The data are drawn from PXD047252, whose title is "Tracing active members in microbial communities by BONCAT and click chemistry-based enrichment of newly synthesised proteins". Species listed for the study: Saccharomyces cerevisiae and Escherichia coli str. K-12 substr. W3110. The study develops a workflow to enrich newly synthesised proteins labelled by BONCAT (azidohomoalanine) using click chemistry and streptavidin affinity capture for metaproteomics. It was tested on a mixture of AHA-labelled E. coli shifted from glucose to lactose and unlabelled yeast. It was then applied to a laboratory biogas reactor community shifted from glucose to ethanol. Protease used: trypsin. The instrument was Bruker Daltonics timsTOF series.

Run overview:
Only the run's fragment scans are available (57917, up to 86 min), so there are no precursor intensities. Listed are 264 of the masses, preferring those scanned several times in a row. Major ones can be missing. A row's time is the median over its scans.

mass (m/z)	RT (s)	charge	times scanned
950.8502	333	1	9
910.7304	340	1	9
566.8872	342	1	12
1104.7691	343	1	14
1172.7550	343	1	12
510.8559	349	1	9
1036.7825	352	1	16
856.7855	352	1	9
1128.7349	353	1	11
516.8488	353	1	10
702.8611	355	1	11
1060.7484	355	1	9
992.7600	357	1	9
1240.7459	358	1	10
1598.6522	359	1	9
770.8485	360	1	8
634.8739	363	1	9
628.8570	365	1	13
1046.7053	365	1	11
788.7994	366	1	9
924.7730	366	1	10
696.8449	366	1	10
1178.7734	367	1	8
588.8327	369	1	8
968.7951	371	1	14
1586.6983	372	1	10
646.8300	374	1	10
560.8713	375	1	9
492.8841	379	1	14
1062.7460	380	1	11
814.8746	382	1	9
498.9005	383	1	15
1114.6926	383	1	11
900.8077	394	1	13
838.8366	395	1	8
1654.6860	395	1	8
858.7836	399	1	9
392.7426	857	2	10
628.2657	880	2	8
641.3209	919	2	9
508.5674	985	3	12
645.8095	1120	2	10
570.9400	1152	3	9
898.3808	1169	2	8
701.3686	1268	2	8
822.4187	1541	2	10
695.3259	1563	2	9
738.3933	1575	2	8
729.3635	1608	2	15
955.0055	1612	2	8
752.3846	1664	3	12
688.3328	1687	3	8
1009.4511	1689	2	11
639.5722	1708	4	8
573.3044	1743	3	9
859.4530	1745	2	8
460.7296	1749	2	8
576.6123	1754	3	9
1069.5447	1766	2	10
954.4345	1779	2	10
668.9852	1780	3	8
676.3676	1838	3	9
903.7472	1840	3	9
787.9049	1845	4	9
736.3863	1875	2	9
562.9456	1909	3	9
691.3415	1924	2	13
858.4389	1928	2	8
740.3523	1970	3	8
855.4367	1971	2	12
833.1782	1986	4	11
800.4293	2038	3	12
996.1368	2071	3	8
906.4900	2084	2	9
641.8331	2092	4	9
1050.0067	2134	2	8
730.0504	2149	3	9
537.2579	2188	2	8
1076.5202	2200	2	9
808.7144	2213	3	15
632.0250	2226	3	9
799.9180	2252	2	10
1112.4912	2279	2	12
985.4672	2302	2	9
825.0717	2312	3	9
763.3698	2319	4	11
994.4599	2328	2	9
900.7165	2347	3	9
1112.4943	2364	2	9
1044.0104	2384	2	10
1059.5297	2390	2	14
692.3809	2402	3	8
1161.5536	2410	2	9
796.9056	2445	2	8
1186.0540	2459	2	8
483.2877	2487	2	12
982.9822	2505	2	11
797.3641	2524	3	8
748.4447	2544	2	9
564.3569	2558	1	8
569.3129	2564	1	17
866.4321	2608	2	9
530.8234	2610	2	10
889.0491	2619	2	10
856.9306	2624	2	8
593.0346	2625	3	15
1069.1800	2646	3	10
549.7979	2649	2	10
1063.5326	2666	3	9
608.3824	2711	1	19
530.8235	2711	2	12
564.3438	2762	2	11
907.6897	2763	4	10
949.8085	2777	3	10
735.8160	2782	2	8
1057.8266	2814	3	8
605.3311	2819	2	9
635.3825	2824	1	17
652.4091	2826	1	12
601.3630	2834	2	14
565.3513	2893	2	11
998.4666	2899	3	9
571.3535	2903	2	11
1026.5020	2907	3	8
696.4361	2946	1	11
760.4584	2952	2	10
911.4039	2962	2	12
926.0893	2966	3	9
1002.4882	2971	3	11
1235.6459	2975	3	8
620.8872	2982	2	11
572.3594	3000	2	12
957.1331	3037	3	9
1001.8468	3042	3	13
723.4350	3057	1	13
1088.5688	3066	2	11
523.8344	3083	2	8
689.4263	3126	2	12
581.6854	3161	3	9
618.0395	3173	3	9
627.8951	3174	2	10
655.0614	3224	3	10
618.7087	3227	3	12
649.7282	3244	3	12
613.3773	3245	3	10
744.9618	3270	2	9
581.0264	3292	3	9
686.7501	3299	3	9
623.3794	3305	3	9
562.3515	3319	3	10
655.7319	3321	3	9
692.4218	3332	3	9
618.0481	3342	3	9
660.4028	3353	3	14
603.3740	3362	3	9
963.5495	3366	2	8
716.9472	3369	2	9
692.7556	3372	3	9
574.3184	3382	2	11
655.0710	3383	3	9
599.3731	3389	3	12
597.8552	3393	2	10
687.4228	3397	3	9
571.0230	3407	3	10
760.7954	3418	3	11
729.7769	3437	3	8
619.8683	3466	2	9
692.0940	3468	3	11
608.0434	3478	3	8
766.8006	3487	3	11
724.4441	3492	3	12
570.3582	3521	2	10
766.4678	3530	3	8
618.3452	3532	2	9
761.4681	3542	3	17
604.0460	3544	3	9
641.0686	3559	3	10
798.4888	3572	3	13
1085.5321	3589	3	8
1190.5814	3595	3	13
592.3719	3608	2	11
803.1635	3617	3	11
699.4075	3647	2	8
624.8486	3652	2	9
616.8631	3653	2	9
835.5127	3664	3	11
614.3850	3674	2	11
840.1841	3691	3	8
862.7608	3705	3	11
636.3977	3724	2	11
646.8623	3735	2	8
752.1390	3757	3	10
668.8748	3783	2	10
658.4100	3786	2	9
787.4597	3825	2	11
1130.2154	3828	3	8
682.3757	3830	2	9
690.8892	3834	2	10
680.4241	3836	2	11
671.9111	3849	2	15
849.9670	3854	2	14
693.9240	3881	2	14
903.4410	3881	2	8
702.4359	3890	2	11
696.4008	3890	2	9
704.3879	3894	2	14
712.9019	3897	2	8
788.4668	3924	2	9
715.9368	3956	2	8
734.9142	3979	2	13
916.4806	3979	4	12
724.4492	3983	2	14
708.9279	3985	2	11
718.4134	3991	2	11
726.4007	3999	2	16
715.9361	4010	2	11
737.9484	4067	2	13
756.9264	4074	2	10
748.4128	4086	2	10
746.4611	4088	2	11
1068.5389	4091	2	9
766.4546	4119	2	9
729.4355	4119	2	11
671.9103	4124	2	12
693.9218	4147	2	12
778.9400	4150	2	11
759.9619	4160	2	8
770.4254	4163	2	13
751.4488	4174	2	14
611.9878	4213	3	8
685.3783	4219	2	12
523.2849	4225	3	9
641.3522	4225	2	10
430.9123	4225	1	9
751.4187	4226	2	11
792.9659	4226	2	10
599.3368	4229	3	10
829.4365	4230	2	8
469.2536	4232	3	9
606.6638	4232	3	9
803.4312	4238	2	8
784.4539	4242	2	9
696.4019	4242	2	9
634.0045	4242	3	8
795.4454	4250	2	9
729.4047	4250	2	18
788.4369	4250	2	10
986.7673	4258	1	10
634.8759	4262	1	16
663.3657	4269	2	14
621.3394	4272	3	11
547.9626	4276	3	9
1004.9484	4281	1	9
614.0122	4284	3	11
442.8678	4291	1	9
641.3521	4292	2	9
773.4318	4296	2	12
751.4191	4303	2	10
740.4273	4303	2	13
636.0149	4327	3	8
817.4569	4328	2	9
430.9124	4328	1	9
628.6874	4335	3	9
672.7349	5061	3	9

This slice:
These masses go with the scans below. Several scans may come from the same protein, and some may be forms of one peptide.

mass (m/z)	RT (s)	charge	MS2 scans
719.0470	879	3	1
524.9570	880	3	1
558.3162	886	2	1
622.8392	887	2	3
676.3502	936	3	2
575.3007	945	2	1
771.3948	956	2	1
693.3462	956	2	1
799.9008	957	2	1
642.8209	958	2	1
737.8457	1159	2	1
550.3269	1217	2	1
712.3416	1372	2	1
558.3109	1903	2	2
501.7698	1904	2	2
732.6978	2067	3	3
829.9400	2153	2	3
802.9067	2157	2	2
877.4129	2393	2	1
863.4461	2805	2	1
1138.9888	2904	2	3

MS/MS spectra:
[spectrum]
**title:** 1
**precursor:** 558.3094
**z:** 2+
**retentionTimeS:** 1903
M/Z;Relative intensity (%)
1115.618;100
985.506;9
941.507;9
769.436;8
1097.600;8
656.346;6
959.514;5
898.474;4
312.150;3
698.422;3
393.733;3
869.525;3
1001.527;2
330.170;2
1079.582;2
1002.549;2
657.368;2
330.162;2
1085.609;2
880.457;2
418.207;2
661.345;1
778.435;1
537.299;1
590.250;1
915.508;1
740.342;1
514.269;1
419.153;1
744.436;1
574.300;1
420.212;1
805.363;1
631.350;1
Leading candidate: LSELVRQDR
How sure: near certain, 99%
Protein: Large ribosomal subunit protein uL4 (rplD, P60725)
Annotated peaks: 312.150 [b3-H2O+] | 330.170 [b3+] | 393.733 [y6++] | 418.207 [y3+] | 574.300 [y4+] | 656.346 [y5-NH3+] | 698.422 [b6+] | 769.436 [y6-NH3+] | 898.474 [y7-NH3+] | 915.508 [y7+] | 941.507 [b8+] | 985.506 [y8-NH3+] | 1002.549 [y8+] | 1115.618 [precursor+]

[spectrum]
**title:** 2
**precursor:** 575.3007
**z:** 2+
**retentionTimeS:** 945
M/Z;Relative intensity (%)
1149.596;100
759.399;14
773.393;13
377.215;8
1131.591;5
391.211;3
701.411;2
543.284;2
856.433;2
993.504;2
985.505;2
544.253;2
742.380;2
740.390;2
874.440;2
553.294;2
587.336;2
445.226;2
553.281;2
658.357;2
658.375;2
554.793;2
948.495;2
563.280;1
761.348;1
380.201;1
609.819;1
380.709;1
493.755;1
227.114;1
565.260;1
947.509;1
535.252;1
Leading candidate: FSRPVADTTR
How sure: near certain, 99%
Protein: Catecholate siderophore receptor Fiu (fiu, Q8X7W7)
Annotated peaks: 377.215 [y3+] | 380.201 [y7++] | 391.211 [b3+] | 563.280 [y5+] | 587.336 [b5+] | 658.375 [b6+] | 742.380 [y7-NH3+] | 759.399 [y7+] | 773.393 [b7+] | 856.433 [b8-H2O+] | 874.440 [b8+] | 985.505 [y9-NH3+] | 1149.596 [precursor+]

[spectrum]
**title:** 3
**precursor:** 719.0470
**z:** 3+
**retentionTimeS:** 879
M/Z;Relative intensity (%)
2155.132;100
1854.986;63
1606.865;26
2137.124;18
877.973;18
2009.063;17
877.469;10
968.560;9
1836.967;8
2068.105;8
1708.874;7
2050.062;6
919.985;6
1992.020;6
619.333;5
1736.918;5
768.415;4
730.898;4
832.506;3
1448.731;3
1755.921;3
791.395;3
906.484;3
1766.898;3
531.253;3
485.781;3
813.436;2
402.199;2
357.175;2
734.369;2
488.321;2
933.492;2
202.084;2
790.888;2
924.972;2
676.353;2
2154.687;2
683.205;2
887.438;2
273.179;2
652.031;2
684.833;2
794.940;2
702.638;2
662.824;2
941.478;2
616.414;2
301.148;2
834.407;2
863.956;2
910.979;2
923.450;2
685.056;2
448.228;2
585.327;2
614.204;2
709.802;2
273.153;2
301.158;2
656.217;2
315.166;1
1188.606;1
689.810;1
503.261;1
Leading candidate: SGGVTFAARPQDHSQKVNKK
How sure: near certain, 99%
Protein: Large ribosomal subunit protein uL4 (rplD, P60725)
Annotated peaks: 202.084 [b3+] | 301.148 [b4+] | 315.166 [int(GGVT)] | 402.199 [b5+] | 488.321 [y4+] | 531.253 [b6-H2O+] | 616.414 [y5+] | 662.824 [b13++] | 768.415 [y13++] | 794.940 [y14-H2O++] | 834.407 [b16++] | 877.469 [y15++] | 877.973 [y15++ isotope] | 968.560 [y8+] | 1606.865 [y14+] | 1736.918 [y15-NH3+] | 1766.898 [b17+] | 1836.967 [y16-H2O+] | 1854.986 [y16+] | 1992.020 [b19-NH3+] | 2009.063 [b19+] | 2050.062 [y19-H2O+] | 2068.105 [y19+] | 2155.132 [precursor+]

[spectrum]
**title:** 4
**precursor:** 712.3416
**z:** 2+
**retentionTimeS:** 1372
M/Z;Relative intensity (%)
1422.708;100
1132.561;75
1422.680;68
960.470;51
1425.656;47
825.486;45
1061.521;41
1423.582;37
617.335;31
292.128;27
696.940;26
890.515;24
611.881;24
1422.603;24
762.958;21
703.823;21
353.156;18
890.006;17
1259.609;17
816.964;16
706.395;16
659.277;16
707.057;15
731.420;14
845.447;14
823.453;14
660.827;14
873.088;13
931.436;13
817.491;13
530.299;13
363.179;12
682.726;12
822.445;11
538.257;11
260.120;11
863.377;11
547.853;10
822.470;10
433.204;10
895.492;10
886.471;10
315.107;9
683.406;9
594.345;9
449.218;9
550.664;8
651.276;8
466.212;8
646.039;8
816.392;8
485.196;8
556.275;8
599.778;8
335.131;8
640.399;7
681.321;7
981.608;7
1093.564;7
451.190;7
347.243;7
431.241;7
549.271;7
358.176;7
Leading candidate: YQATDDISVGAGAR
How sure: near certain, 99%
Protein: Catecholate siderophore receptor Fiu (fiu, Q8X7W7)
Annotated peaks: 292.128 [b2+] | 431.241 [y5+] | 530.299 [y6+] | 617.335 [y7+] | 703.823 [precursor-NH3++] | 845.447 [y9+] | 960.470 [y10+] | 1061.521 [y11+] | 1132.561 [y12+]

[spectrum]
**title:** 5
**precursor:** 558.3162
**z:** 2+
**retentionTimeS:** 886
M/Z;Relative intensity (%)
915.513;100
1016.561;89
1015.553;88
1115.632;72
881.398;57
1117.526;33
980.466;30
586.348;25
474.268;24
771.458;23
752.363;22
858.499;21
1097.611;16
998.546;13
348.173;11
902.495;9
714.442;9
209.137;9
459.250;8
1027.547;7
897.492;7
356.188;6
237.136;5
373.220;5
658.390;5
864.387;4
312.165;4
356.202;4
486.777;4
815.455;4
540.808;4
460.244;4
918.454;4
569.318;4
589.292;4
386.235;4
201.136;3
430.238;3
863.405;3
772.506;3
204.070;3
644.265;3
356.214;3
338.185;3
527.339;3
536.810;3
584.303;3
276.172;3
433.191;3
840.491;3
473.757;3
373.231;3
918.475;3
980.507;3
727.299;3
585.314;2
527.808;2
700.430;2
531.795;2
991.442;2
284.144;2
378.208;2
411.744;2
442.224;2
Leading candidate: VTGSGKKPWR
How sure: near certain, 99%
Protein: Large ribosomal subunit protein uL4 (rplD, P60725)
Annotated peaks: 386.235 [y6++] | 569.318 [y4-NH3+] | 586.348 [y4+] | 658.390 [b7+] | 714.442 [y5+] | 771.458 [y6+] | 840.491 [y7-H2O+] | 858.499 [y7+] | 897.492 [y8-H2O+] | 915.513 [y8+] | 998.546 [y9-H2O+] | 1016.561 [y9+] | 1115.632 [precursor+]

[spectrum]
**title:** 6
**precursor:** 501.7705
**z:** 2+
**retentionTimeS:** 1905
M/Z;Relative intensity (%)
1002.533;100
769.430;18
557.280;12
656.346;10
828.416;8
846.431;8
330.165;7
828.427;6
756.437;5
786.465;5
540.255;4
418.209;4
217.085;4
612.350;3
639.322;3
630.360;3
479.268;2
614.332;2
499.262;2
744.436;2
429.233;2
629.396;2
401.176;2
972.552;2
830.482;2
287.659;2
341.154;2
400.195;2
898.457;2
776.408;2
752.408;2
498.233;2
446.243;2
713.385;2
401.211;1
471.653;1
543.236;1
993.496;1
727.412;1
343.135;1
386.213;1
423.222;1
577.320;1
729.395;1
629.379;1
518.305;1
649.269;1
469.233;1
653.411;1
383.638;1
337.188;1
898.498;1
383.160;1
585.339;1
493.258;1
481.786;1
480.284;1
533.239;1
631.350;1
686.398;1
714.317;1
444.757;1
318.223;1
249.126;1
Compared with scan 1, this peptide measures about 113.08 Da lighter. Recurring here: that scan's y3+. Moved by the same mass, divided by the ion's charge: that scan's b3+ to 217.085 (b2+ here), b6+ to 585.339 (b5+ here), b8+ to 828.416 (b7+ here), y6++ to 337.188 (y5++ here).
Leading candidate: SELVRQDR
How sure: near certain, 99%
Protein: Large ribosomal subunit protein uL4 (rplD, P60725)
Annotated peaks: 217.085 [b2+] | 287.659 [y4++] | 330.165 [b3+] | 337.188 [y5++] | 400.195 [y3-H2O+] | 401.176 [y3-NH3+] | 418.209 [y3+] | 429.233 [b4+] | 493.258 [precursor-NH3++] | 499.262 [int(VRQD)] | 557.280 [y4-NH3+] | 585.339 [b5+] | 656.346 [y5-NH3+] | 713.385 [b6+] | 769.430 [y6-NH3+] | 786.465 [y6+] | 828.416 [b7+] | 898.457 [y7-NH3+] | 1002.533 [precursor+]

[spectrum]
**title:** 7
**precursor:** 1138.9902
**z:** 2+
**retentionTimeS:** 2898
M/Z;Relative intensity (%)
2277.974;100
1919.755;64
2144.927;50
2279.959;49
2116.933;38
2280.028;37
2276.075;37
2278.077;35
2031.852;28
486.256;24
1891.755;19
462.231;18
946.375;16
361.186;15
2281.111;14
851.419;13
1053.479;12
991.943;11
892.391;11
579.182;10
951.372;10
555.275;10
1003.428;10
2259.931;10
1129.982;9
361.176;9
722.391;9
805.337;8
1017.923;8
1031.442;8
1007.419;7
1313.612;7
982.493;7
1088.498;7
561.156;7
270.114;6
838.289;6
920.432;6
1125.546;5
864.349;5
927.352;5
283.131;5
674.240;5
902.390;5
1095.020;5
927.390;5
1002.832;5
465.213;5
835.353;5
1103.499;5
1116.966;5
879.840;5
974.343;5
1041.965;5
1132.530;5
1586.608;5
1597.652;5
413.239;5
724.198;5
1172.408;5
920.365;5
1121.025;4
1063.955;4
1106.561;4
Leading candidate: unknown

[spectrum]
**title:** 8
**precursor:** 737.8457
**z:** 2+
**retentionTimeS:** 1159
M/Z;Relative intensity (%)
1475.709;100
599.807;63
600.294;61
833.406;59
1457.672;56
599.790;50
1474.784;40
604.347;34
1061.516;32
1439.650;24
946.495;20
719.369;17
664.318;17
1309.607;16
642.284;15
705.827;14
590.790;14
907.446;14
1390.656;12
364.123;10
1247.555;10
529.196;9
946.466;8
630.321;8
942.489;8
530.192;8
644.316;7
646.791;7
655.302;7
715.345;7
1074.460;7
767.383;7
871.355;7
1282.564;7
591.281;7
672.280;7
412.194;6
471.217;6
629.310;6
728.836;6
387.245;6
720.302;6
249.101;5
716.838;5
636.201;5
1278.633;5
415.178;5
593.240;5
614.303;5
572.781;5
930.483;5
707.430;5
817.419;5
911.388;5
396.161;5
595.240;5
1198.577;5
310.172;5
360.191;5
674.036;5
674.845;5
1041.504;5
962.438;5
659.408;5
Leading candidate: FEHDINDNTTIR
How sure: near certain, 99%
Protein: Catecholate siderophore receptor Fiu (fiu, Q8X7W7)
Annotated peaks: 360.191 [y6++] | 396.161 [b3-H2O+] | 529.196 [b4+] | 590.790 [y10-H2O++] | 591.281 [y10-NH3++] | 599.790 [y10++] | 600.294 [y10++ isotope] | 604.347 [y5+] | 642.284 [b5+] | 655.302 [y11-H2O++] | 664.318 [y11++] | 719.369 [y6+] | 728.836 [precursor-H2O++] | 833.406 [y7+] | 871.355 [b7+] | 946.495 [y8+] | 1061.516 [y9+] | 1198.577 [y10+] | 1282.564 [b11-H2O+] | 1309.607 [y11-H2O+]

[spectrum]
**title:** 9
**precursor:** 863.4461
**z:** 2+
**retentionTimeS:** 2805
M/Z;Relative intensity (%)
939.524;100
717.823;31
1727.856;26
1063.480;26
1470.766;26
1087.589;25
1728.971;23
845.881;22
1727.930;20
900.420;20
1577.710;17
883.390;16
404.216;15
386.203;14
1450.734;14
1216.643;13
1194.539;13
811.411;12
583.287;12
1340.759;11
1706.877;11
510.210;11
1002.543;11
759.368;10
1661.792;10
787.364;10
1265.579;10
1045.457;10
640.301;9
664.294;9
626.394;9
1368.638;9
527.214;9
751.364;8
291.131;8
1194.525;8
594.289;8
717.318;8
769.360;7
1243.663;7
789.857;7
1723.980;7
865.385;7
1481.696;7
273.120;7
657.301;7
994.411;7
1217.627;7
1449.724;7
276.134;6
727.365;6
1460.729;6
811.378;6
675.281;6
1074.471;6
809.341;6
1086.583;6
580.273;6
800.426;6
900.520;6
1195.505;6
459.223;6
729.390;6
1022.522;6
Leading candidate: LYSFEFPESPGALLR
How sure: very likely, 90%
Protein: L-threonine dehydratase biosynthetic IlvA (ilvA, P04968)
Annotated peaks: 626.394 [y6+] | 640.301 [b5+] | 759.368 [a6+] | 769.360 [b6-H2O+] | 787.364 [b6+] | 939.524 [y9+] | 1086.583 [y10+] | 1449.724 [y13+]

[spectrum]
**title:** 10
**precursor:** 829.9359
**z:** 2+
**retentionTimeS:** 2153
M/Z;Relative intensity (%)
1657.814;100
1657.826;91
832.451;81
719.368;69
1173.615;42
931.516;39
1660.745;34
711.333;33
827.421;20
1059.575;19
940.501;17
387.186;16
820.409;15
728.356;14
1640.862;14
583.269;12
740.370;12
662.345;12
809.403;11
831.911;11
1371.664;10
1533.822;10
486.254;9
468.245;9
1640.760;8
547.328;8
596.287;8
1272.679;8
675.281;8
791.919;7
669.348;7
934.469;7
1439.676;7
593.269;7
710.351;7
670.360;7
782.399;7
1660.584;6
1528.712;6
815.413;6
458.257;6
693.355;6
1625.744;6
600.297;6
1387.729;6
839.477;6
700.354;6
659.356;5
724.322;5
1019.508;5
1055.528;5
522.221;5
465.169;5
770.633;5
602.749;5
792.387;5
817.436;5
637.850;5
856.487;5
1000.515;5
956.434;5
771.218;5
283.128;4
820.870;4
Leading candidate: GTLDVNQVIGDTTAVR
How sure: near certain, 99%
Protein: Catecholate siderophore receptor Fiu (fiu, Q8X7W7)
Annotated peaks: 387.186 [b4+] | 458.257 [a5+] | 468.245 [b5-H2O+] | 486.254 [b5+] | 583.269 [b6-NH3+] | 600.297 [b6+] | 662.345 [y6+] | 710.351 [b7-H2O+] | 711.333 [b7-NH3+] | 719.368 [y7+] | 728.356 [b7+] | 809.403 [b8-H2O+] | 815.413 [y8-NH3+] | 827.421 [b8+] | 832.451 [y8+] | 931.516 [y9+] | 940.501 [b9+] | 1059.575 [y10+] | 1173.615 [y11+] | 1272.679 [y12+] | 1387.729 [y13+]

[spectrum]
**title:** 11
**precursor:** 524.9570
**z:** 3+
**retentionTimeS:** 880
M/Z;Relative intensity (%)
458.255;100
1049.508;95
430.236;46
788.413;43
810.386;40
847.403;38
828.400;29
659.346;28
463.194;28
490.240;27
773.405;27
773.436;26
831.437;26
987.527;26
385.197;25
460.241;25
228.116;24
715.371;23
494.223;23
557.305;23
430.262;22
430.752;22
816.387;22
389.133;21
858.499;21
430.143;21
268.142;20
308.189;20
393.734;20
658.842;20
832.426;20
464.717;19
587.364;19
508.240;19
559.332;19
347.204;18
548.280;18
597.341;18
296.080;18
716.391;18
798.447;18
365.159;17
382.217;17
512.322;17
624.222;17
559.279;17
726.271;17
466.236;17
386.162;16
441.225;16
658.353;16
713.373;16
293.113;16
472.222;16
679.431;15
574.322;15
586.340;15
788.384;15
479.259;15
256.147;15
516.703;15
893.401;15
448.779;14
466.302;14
Leading candidate: TRAEVTGSGKKPWR
How sure: very likely, 90%
Protein: Large ribosomal subunit protein uL4 (rplD, P60725)
Annotated peaks: 441.225 [y3-NH3+] | 458.255 [y3+] | 557.305 [b5+] | 586.340 [y4+] | 658.353 [b6+] | 715.371 [b7+] | 858.499 [y7+] | 987.527 [b10+]

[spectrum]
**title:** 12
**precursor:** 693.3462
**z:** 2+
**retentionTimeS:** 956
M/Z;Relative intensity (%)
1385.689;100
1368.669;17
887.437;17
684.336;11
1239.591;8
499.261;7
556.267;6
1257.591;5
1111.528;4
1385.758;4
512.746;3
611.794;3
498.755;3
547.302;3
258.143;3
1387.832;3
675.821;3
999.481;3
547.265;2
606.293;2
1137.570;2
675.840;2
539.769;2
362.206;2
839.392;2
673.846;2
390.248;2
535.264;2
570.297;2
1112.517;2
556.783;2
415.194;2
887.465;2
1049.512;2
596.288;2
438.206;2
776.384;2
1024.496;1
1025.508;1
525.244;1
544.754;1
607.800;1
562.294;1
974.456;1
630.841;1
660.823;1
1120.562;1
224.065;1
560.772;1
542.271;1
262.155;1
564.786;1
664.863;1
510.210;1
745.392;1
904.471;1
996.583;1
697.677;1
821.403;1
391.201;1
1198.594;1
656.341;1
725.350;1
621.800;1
Leading candidate: TFAARPQDHSQK
How sure: near certain, 99%
Protein: Large ribosomal subunit protein uL4 (rplD, P60725)
Annotated peaks: 258.143 [y2-NH3+] | 362.206 [y3+] | 391.201 [b4+] | 499.261 [y4+] | 512.746 [b9++] | 547.265 [b10-H2O++] | 547.302 [b5+] | 556.267 [b10++] | 560.772 [y10-NH3++] | 596.288 [y5-H2O+] | 611.794 [b11-NH3++] | 684.336 [precursor-H2O++] | 821.403 [y7-H2O+] | 839.392 [y7+] | 887.437 [b8+] | 1024.496 [b9+] | 1025.508 [b9+ isotope] | 1049.512 [y9-NH3+] | 1111.528 [b10+] | 1120.562 [y10-NH3+] | 1137.570 [y10+] | 1239.591 [b11+] | 1385.689 [precursor+]

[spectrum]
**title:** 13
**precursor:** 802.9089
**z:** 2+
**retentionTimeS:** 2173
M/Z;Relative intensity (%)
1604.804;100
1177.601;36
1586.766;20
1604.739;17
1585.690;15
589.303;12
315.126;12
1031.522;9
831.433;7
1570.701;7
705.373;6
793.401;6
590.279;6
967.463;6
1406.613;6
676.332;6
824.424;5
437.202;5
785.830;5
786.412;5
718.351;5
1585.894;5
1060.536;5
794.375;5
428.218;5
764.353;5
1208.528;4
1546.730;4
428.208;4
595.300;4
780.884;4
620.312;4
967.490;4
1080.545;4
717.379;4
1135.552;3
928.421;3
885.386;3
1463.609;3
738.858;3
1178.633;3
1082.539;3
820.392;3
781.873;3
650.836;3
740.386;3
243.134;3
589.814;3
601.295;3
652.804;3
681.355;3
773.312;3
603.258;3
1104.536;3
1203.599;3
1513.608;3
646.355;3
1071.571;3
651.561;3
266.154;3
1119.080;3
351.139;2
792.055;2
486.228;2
Leading candidate: no confident match

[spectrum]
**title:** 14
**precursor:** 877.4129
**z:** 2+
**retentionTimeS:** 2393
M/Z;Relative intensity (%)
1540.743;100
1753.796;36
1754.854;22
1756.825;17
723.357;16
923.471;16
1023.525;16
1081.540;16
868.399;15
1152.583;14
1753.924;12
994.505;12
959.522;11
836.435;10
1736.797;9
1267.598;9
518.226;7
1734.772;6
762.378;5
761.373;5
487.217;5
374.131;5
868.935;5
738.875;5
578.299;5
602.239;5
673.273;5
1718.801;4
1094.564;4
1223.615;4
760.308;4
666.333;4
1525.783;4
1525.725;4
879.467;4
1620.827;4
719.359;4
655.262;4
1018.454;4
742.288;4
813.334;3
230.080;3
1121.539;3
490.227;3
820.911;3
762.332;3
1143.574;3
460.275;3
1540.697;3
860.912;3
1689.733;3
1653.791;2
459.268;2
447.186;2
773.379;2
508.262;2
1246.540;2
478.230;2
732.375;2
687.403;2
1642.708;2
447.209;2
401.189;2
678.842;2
Leading candidate: NDSGIDASASIGSAWFR
How sure: near certain, 99%
Protein: Catecholate siderophore receptor Fiu (fiu, Q8X7W7)
Annotated peaks: 230.080 [b2+] | 374.131 [b4+] | 487.217 [b5+] | 508.262 [y3+] | 602.239 [b6+] | 655.262 [b7-H2O+] | 666.333 [y5+] | 673.273 [b7+] | 719.359 [y14++] | 723.357 [y6+] | 742.288 [b8-H2O+] | 760.308 [b8+] | 813.334 [b9-H2O+] | 836.435 [y7+] | 868.399 [precursor-H2O++] | 923.471 [y8+] | 994.505 [y9+] | 1081.540 [y10+] | 1152.583 [y11+] | 1246.540 [b14+] | 1267.598 [y12+]

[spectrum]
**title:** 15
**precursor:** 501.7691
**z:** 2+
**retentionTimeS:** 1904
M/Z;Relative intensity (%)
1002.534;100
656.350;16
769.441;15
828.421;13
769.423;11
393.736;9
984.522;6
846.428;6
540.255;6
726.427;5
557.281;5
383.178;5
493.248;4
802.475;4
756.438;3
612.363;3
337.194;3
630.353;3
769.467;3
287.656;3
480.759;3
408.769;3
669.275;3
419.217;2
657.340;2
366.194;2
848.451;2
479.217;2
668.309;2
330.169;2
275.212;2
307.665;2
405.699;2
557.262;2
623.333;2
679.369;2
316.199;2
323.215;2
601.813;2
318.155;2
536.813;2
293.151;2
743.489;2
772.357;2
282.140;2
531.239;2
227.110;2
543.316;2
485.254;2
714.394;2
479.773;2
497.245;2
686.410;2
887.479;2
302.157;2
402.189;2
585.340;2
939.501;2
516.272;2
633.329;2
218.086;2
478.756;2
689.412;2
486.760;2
The same precursor as scan 6 and at about the same time. Shared peaks include that scan's b3+, b5+, b7+, y4++ and y5++.
Leading candidate: SELVRQDR
How sure: near certain, 99%
Protein: Large ribosomal subunit protein uL4 (rplD, P60725)
Annotated peaks: 287.656 [y4++] | 330.169 [b3+] | 337.194 [y5++] | 393.736 [y6++] | 557.281 [y4-NH3+] | 585.340 [b5+] | 656.350 [y5-NH3+] | 769.441 [y6-NH3+] | 828.421 [b7+] | 1002.534 [precursor+]

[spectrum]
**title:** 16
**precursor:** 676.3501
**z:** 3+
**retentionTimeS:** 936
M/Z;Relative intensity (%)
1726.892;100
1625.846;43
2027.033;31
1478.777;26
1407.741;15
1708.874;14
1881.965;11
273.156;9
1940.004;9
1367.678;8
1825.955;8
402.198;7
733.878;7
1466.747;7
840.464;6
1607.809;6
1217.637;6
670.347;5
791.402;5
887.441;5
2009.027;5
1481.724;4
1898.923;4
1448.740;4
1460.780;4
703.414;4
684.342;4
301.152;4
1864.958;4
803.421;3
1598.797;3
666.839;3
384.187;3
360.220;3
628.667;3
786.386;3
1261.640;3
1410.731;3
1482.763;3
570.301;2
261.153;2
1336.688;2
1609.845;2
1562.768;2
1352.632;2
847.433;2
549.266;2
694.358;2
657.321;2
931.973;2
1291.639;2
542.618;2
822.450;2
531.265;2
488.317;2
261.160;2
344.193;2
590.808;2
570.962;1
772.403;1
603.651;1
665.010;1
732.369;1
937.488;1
Against scan 3, the neutral mass is about 128.09 Da lighter. The peaks in common include that scan's b4+ and b5+. Moved by the same mass: scan 3's y4+ to 360.220 (y3+ here), y5+ to 488.317 (y4+ here), y8+ to 840.464 (y7+ here), y14+ to 1478.777 (y13+ here), y16+ to 1726.892 (y15+ here).
Leading candidate: SGGVTFAARPQDHSQKVNK
How sure: near certain, 99%
Protein: Large ribosomal subunit protein uL4 (rplD, P60725)
Annotated peaks: 261.153 [y2+] | 273.156 [a4+] | 301.152 [b4+] | 344.193 [int(SQK)] | 360.220 [y3+] | 384.187 [b5-H2O+] | 402.198 [b5+] | 488.317 [y4+] | 549.266 [b6+] | 590.808 [y10++] | 670.347 [precursor-H2O+++] | 703.414 [y6+] | 822.450 [y7-H2O+] | 840.464 [y7+] | 847.433 [b9+] | 931.973 [b18-H2O++] | 937.488 [y8-H2O+] | 1336.688 [y11+] | 1407.741 [y12+] | 1460.780 [y13-H2O+] | 1478.777 [y13+] | 1607.809 [y14-H2O+] | 1625.846 [y14+] | 1708.874 [y15-H2O+] | 1726.892 [y15+] | 1825.955 [y16+] | 1864.958 [y17-H2O+] | 1940.004 [y18+] | 2027.033 [precursor+]

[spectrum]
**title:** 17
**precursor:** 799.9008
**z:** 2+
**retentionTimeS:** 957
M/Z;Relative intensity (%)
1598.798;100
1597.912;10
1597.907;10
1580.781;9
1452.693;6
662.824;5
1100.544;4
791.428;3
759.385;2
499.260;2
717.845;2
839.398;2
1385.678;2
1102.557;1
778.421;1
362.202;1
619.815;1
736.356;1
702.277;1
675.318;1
Compared with scan 12, the neutral mass is about 213.11 Da heavier. Shared peaks include that scan's y3+, y4+ and y7+. Moved by the same mass, divided by the ion's charge: scan 12's b8+ to 1100.544 (b11+ here), b10++ to 662.824 (b13++ here), b11+ to 1452.693 (b14+ here).
Leading candidate: GGVTFAARPQDHSQK
How sure: very likely, 90%
Protein: Large ribosomal subunit protein uL4 (rplD, P60725)
Annotated peaks: 362.202 [y3+] | 499.260 [y4+] | 662.824 [b13++] | 717.845 [b14-H2O++] | 839.398 [y7+] | 1100.544 [b11+] | 1385.678 [y12+] | 1452.693 [b14+] | 1598.798 [precursor+]

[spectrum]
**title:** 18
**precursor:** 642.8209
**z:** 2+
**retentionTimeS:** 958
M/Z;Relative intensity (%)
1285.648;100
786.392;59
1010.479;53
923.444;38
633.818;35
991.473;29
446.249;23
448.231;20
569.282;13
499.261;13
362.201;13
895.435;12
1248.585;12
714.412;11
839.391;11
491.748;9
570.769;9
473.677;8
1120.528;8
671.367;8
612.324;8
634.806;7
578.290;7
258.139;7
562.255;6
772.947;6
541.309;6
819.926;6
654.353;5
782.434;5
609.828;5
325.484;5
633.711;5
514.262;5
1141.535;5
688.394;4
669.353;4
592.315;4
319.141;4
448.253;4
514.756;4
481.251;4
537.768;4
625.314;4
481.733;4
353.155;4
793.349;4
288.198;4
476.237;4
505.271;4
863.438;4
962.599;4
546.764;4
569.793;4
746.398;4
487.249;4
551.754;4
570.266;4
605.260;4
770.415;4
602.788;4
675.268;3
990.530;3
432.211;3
Against scan 12, this peptide measures about 101.05 Da lighter. Recurring here: that scan's y3+, y4+ and y7+. Moved by the same mass: scan 12's b5+ to 446.249 (b4+ here), b8+ to 786.392 (b7+ here), b9+ to 923.444 (b8+ here), b10+ to 1010.479 (b9+ here).
Leading candidate: FAARPQDHSQK
How sure: near certain, 99%
Protein: Large ribosomal subunit protein uL4 (rplD, P60725)
Annotated peaks: 353.155 [int(HSQ)] | 362.201 [y3+] | 446.249 [b4+] | 481.251 [y4-H2O+] | 499.261 [y4+] | 569.282 [y10++] | 633.818 [precursor-H2O++] | 671.367 [b6+] | 786.392 [b7+] | 839.391 [y7+] | 923.444 [b8+] | 1010.479 [b9+] | 1120.528 [b10-H2O+]

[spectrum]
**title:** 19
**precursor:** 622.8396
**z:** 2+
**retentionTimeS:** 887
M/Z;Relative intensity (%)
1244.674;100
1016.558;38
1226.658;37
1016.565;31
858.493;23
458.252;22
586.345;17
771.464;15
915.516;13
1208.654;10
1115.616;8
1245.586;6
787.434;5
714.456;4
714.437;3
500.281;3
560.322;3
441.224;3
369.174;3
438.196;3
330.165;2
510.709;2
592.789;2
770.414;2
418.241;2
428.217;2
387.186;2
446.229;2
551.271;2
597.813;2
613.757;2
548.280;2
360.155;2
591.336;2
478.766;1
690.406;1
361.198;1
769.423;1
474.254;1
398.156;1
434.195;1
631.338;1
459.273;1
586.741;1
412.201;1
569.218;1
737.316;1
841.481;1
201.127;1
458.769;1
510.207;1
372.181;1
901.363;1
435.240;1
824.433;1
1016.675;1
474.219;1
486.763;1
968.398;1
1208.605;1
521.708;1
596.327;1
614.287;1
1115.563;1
Against scan 5, the neutral mass is about 129.05 Da heavier. Shared peaks include that scan's y4+, y5+, y6+, y7+, y8+ and y9+. Moved by the same mass: scan 5's b7+ to 787.434 (b8+ here).
Leading candidate: EVTGSGKKPWR
How sure: near certain, 99%
Protein: Large ribosomal subunit protein uL4 (rplD, P60725)
Annotated peaks: 201.127 [a2+] | 330.165 [b3+] | 361.198 [y2+] | 369.174 [b4-H2O+] | 387.186 [b4+] | 441.224 [y3-NH3+] | 458.252 [y3+] | 474.219 [b5+] | 586.345 [y4+] | 714.437 [y5+] | 769.423 [b8-H2O+] | 770.414 [b8-NH3+] | 771.464 [y6+] | 787.434 [b8+] | 858.493 [y7+] | 915.516 [y8+] | 1016.565 [y9+] | 1115.616 [y10+] | 1244.674 [precursor+]

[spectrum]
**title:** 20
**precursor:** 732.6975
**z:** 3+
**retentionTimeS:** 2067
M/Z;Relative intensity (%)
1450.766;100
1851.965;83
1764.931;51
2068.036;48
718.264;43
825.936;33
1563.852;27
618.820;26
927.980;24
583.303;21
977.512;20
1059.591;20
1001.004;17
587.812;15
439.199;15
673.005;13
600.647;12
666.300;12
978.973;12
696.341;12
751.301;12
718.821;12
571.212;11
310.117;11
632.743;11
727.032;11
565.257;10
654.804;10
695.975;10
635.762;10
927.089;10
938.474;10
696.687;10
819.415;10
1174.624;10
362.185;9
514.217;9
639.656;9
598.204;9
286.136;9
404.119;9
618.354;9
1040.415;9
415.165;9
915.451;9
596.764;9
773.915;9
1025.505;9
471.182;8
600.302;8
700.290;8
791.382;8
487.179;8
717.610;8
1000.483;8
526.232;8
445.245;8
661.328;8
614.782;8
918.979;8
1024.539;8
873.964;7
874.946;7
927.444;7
Leading candidate: GADTSNSIYIDGIRDIGSVSR
How sure: near certain, 99%
Protein: Catecholate siderophore receptor Fiu (fiu, Q8X7W7)
Annotated peaks: 445.245 [y8++] | 587.812 [y11++] | 618.354 [y6+] | 727.032 [precursor-NH3+++] | 773.915 [y14-NH3++] | 825.936 [y15++] | 873.964 [y16-H2O++] | 1025.505 [y19-H2O++] | 1059.591 [y10+] | 1174.624 [y11+] | 1450.766 [y13+] | 1563.852 [y14+] | 1764.931 [y16+] | 1851.965 [y17+] | 2068.036 [y19+]

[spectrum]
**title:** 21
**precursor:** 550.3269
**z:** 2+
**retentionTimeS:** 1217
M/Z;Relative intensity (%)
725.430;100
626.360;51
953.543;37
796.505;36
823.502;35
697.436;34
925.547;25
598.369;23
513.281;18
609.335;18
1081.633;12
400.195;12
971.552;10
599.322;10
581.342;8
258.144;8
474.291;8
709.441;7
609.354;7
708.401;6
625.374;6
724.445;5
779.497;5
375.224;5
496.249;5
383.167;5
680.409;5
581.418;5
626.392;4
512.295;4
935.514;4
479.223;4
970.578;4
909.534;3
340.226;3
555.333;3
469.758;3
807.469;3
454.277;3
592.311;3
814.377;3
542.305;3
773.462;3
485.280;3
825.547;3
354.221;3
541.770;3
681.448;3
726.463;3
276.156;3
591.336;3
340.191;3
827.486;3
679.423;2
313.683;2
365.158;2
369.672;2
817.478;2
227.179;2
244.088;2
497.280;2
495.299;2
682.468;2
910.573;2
Leading candidate: QDRLIVVEK
How sure: near certain, 99%
Protein: Large ribosomal subunit protein uL4 (rplD, P60725)
Annotated peaks: 258.144 [y2-H2O+] | 276.156 [y2+] | 313.683 [b5++] | 354.221 [b6-H2O++] | 375.224 [y3+] | 383.167 [b3-NH3+] | 400.195 [b3+] | 474.291 [y4+] | 485.280 [a4+] | 496.249 [b4-NH3+] | 513.281 [b4+] | 598.369 [a5+] | 609.335 [b5-NH3+] | 626.360 [b5+] | 697.436 [a6+] | 708.401 [b6-NH3+] | 725.430 [b6+] | 807.469 [b7-NH3+] | 925.547 [a8+] | 935.514 [b8-H2O+] | 953.543 [b8+]

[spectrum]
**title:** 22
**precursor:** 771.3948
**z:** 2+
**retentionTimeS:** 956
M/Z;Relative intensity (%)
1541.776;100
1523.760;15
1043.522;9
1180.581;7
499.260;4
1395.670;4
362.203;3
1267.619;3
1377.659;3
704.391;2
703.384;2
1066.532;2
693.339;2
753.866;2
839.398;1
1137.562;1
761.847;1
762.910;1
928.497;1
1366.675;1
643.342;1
Relative to scan 17, this peptide measures about 57.01 Da lighter. Recurring here: that scan's y3+, y4+ and y7+. Moved by the same mass: that scan's b11+ to 1043.522 (b10+ here), b14+ to 1395.670 (b13+ here).
Leading candidate: GVTFAARPQDHSQK
How sure: near certain, 99%
Protein: Large ribosomal subunit protein uL4 (rplD, P60725)
Annotated peaks: 362.203 [y3+] | 499.260 [y4+] | 693.339 [y12++] | 703.384 [b7+] | 839.398 [y7+] | 928.497 [b9+] | 1043.522 [b10+] | 1066.532 [y9+] | 1137.562 [y10+] | 1180.581 [b11+] | 1267.619 [b12+] | 1377.659 [b13-H2O+] | 1395.670 [b13+] | 1541.776 [precursor+]

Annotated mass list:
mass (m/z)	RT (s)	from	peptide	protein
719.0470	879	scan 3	SGGVTFAARPQDHSQKVNKK	rplD
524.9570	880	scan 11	TRAEVTGSGKKPWR	rplD
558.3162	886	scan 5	VTGSGKKPWR	rplD
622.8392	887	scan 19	EVTGSGKKPWR	rplD
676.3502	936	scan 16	SGGVTFAARPQDHSQKVNK	rplD
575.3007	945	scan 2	FSRPVADTTR	fiu
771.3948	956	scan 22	GVTFAARPQDHSQK	rplD
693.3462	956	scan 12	TFAARPQDHSQK	rplD
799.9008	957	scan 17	GGVTFAARPQDHSQK	rplD
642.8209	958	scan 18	FAARPQDHSQK	rplD
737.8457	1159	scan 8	FEHDINDNTTIR	fiu
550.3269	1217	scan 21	QDRLIVVEK	rplD
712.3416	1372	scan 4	YQATDDISVGAGAR	fiu
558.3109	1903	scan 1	LSELVRQDR	rplD
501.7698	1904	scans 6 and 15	SELVRQDR	rplD
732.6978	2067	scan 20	GADTSNSIYIDGIRDIGSVSR	fiu
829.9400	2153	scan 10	GTLDVNQVIGDTTAVR	fiu
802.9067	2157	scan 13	not assigned	-
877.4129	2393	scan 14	NDSGIDASASIGSAWFR	fiu
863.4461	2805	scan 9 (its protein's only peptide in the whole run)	LYSFEFPESPGALLR	ilvA (rests on one peptide)
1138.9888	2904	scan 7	not assigned	-

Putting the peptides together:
- Scans 1, 3, 5, 6, 11, 12, 15, 16, 17, 18, 19, 21 and 22: 12 peptides of Large ribosomal subunit protein uL4 (rplD, P60725). These scans cover residues 48-61, 80-99 and 109-123 of its 201 residues.
- Scans 2, 4, 8, 10, 14 and 20: 6 peptides of Catecholate siderophore receptor Fiu (fiu, Q8X7W7). These scans cover residues 64-73, 122-142, 179-195, 197-212, 314-325 and 669-682 of its 760 residues.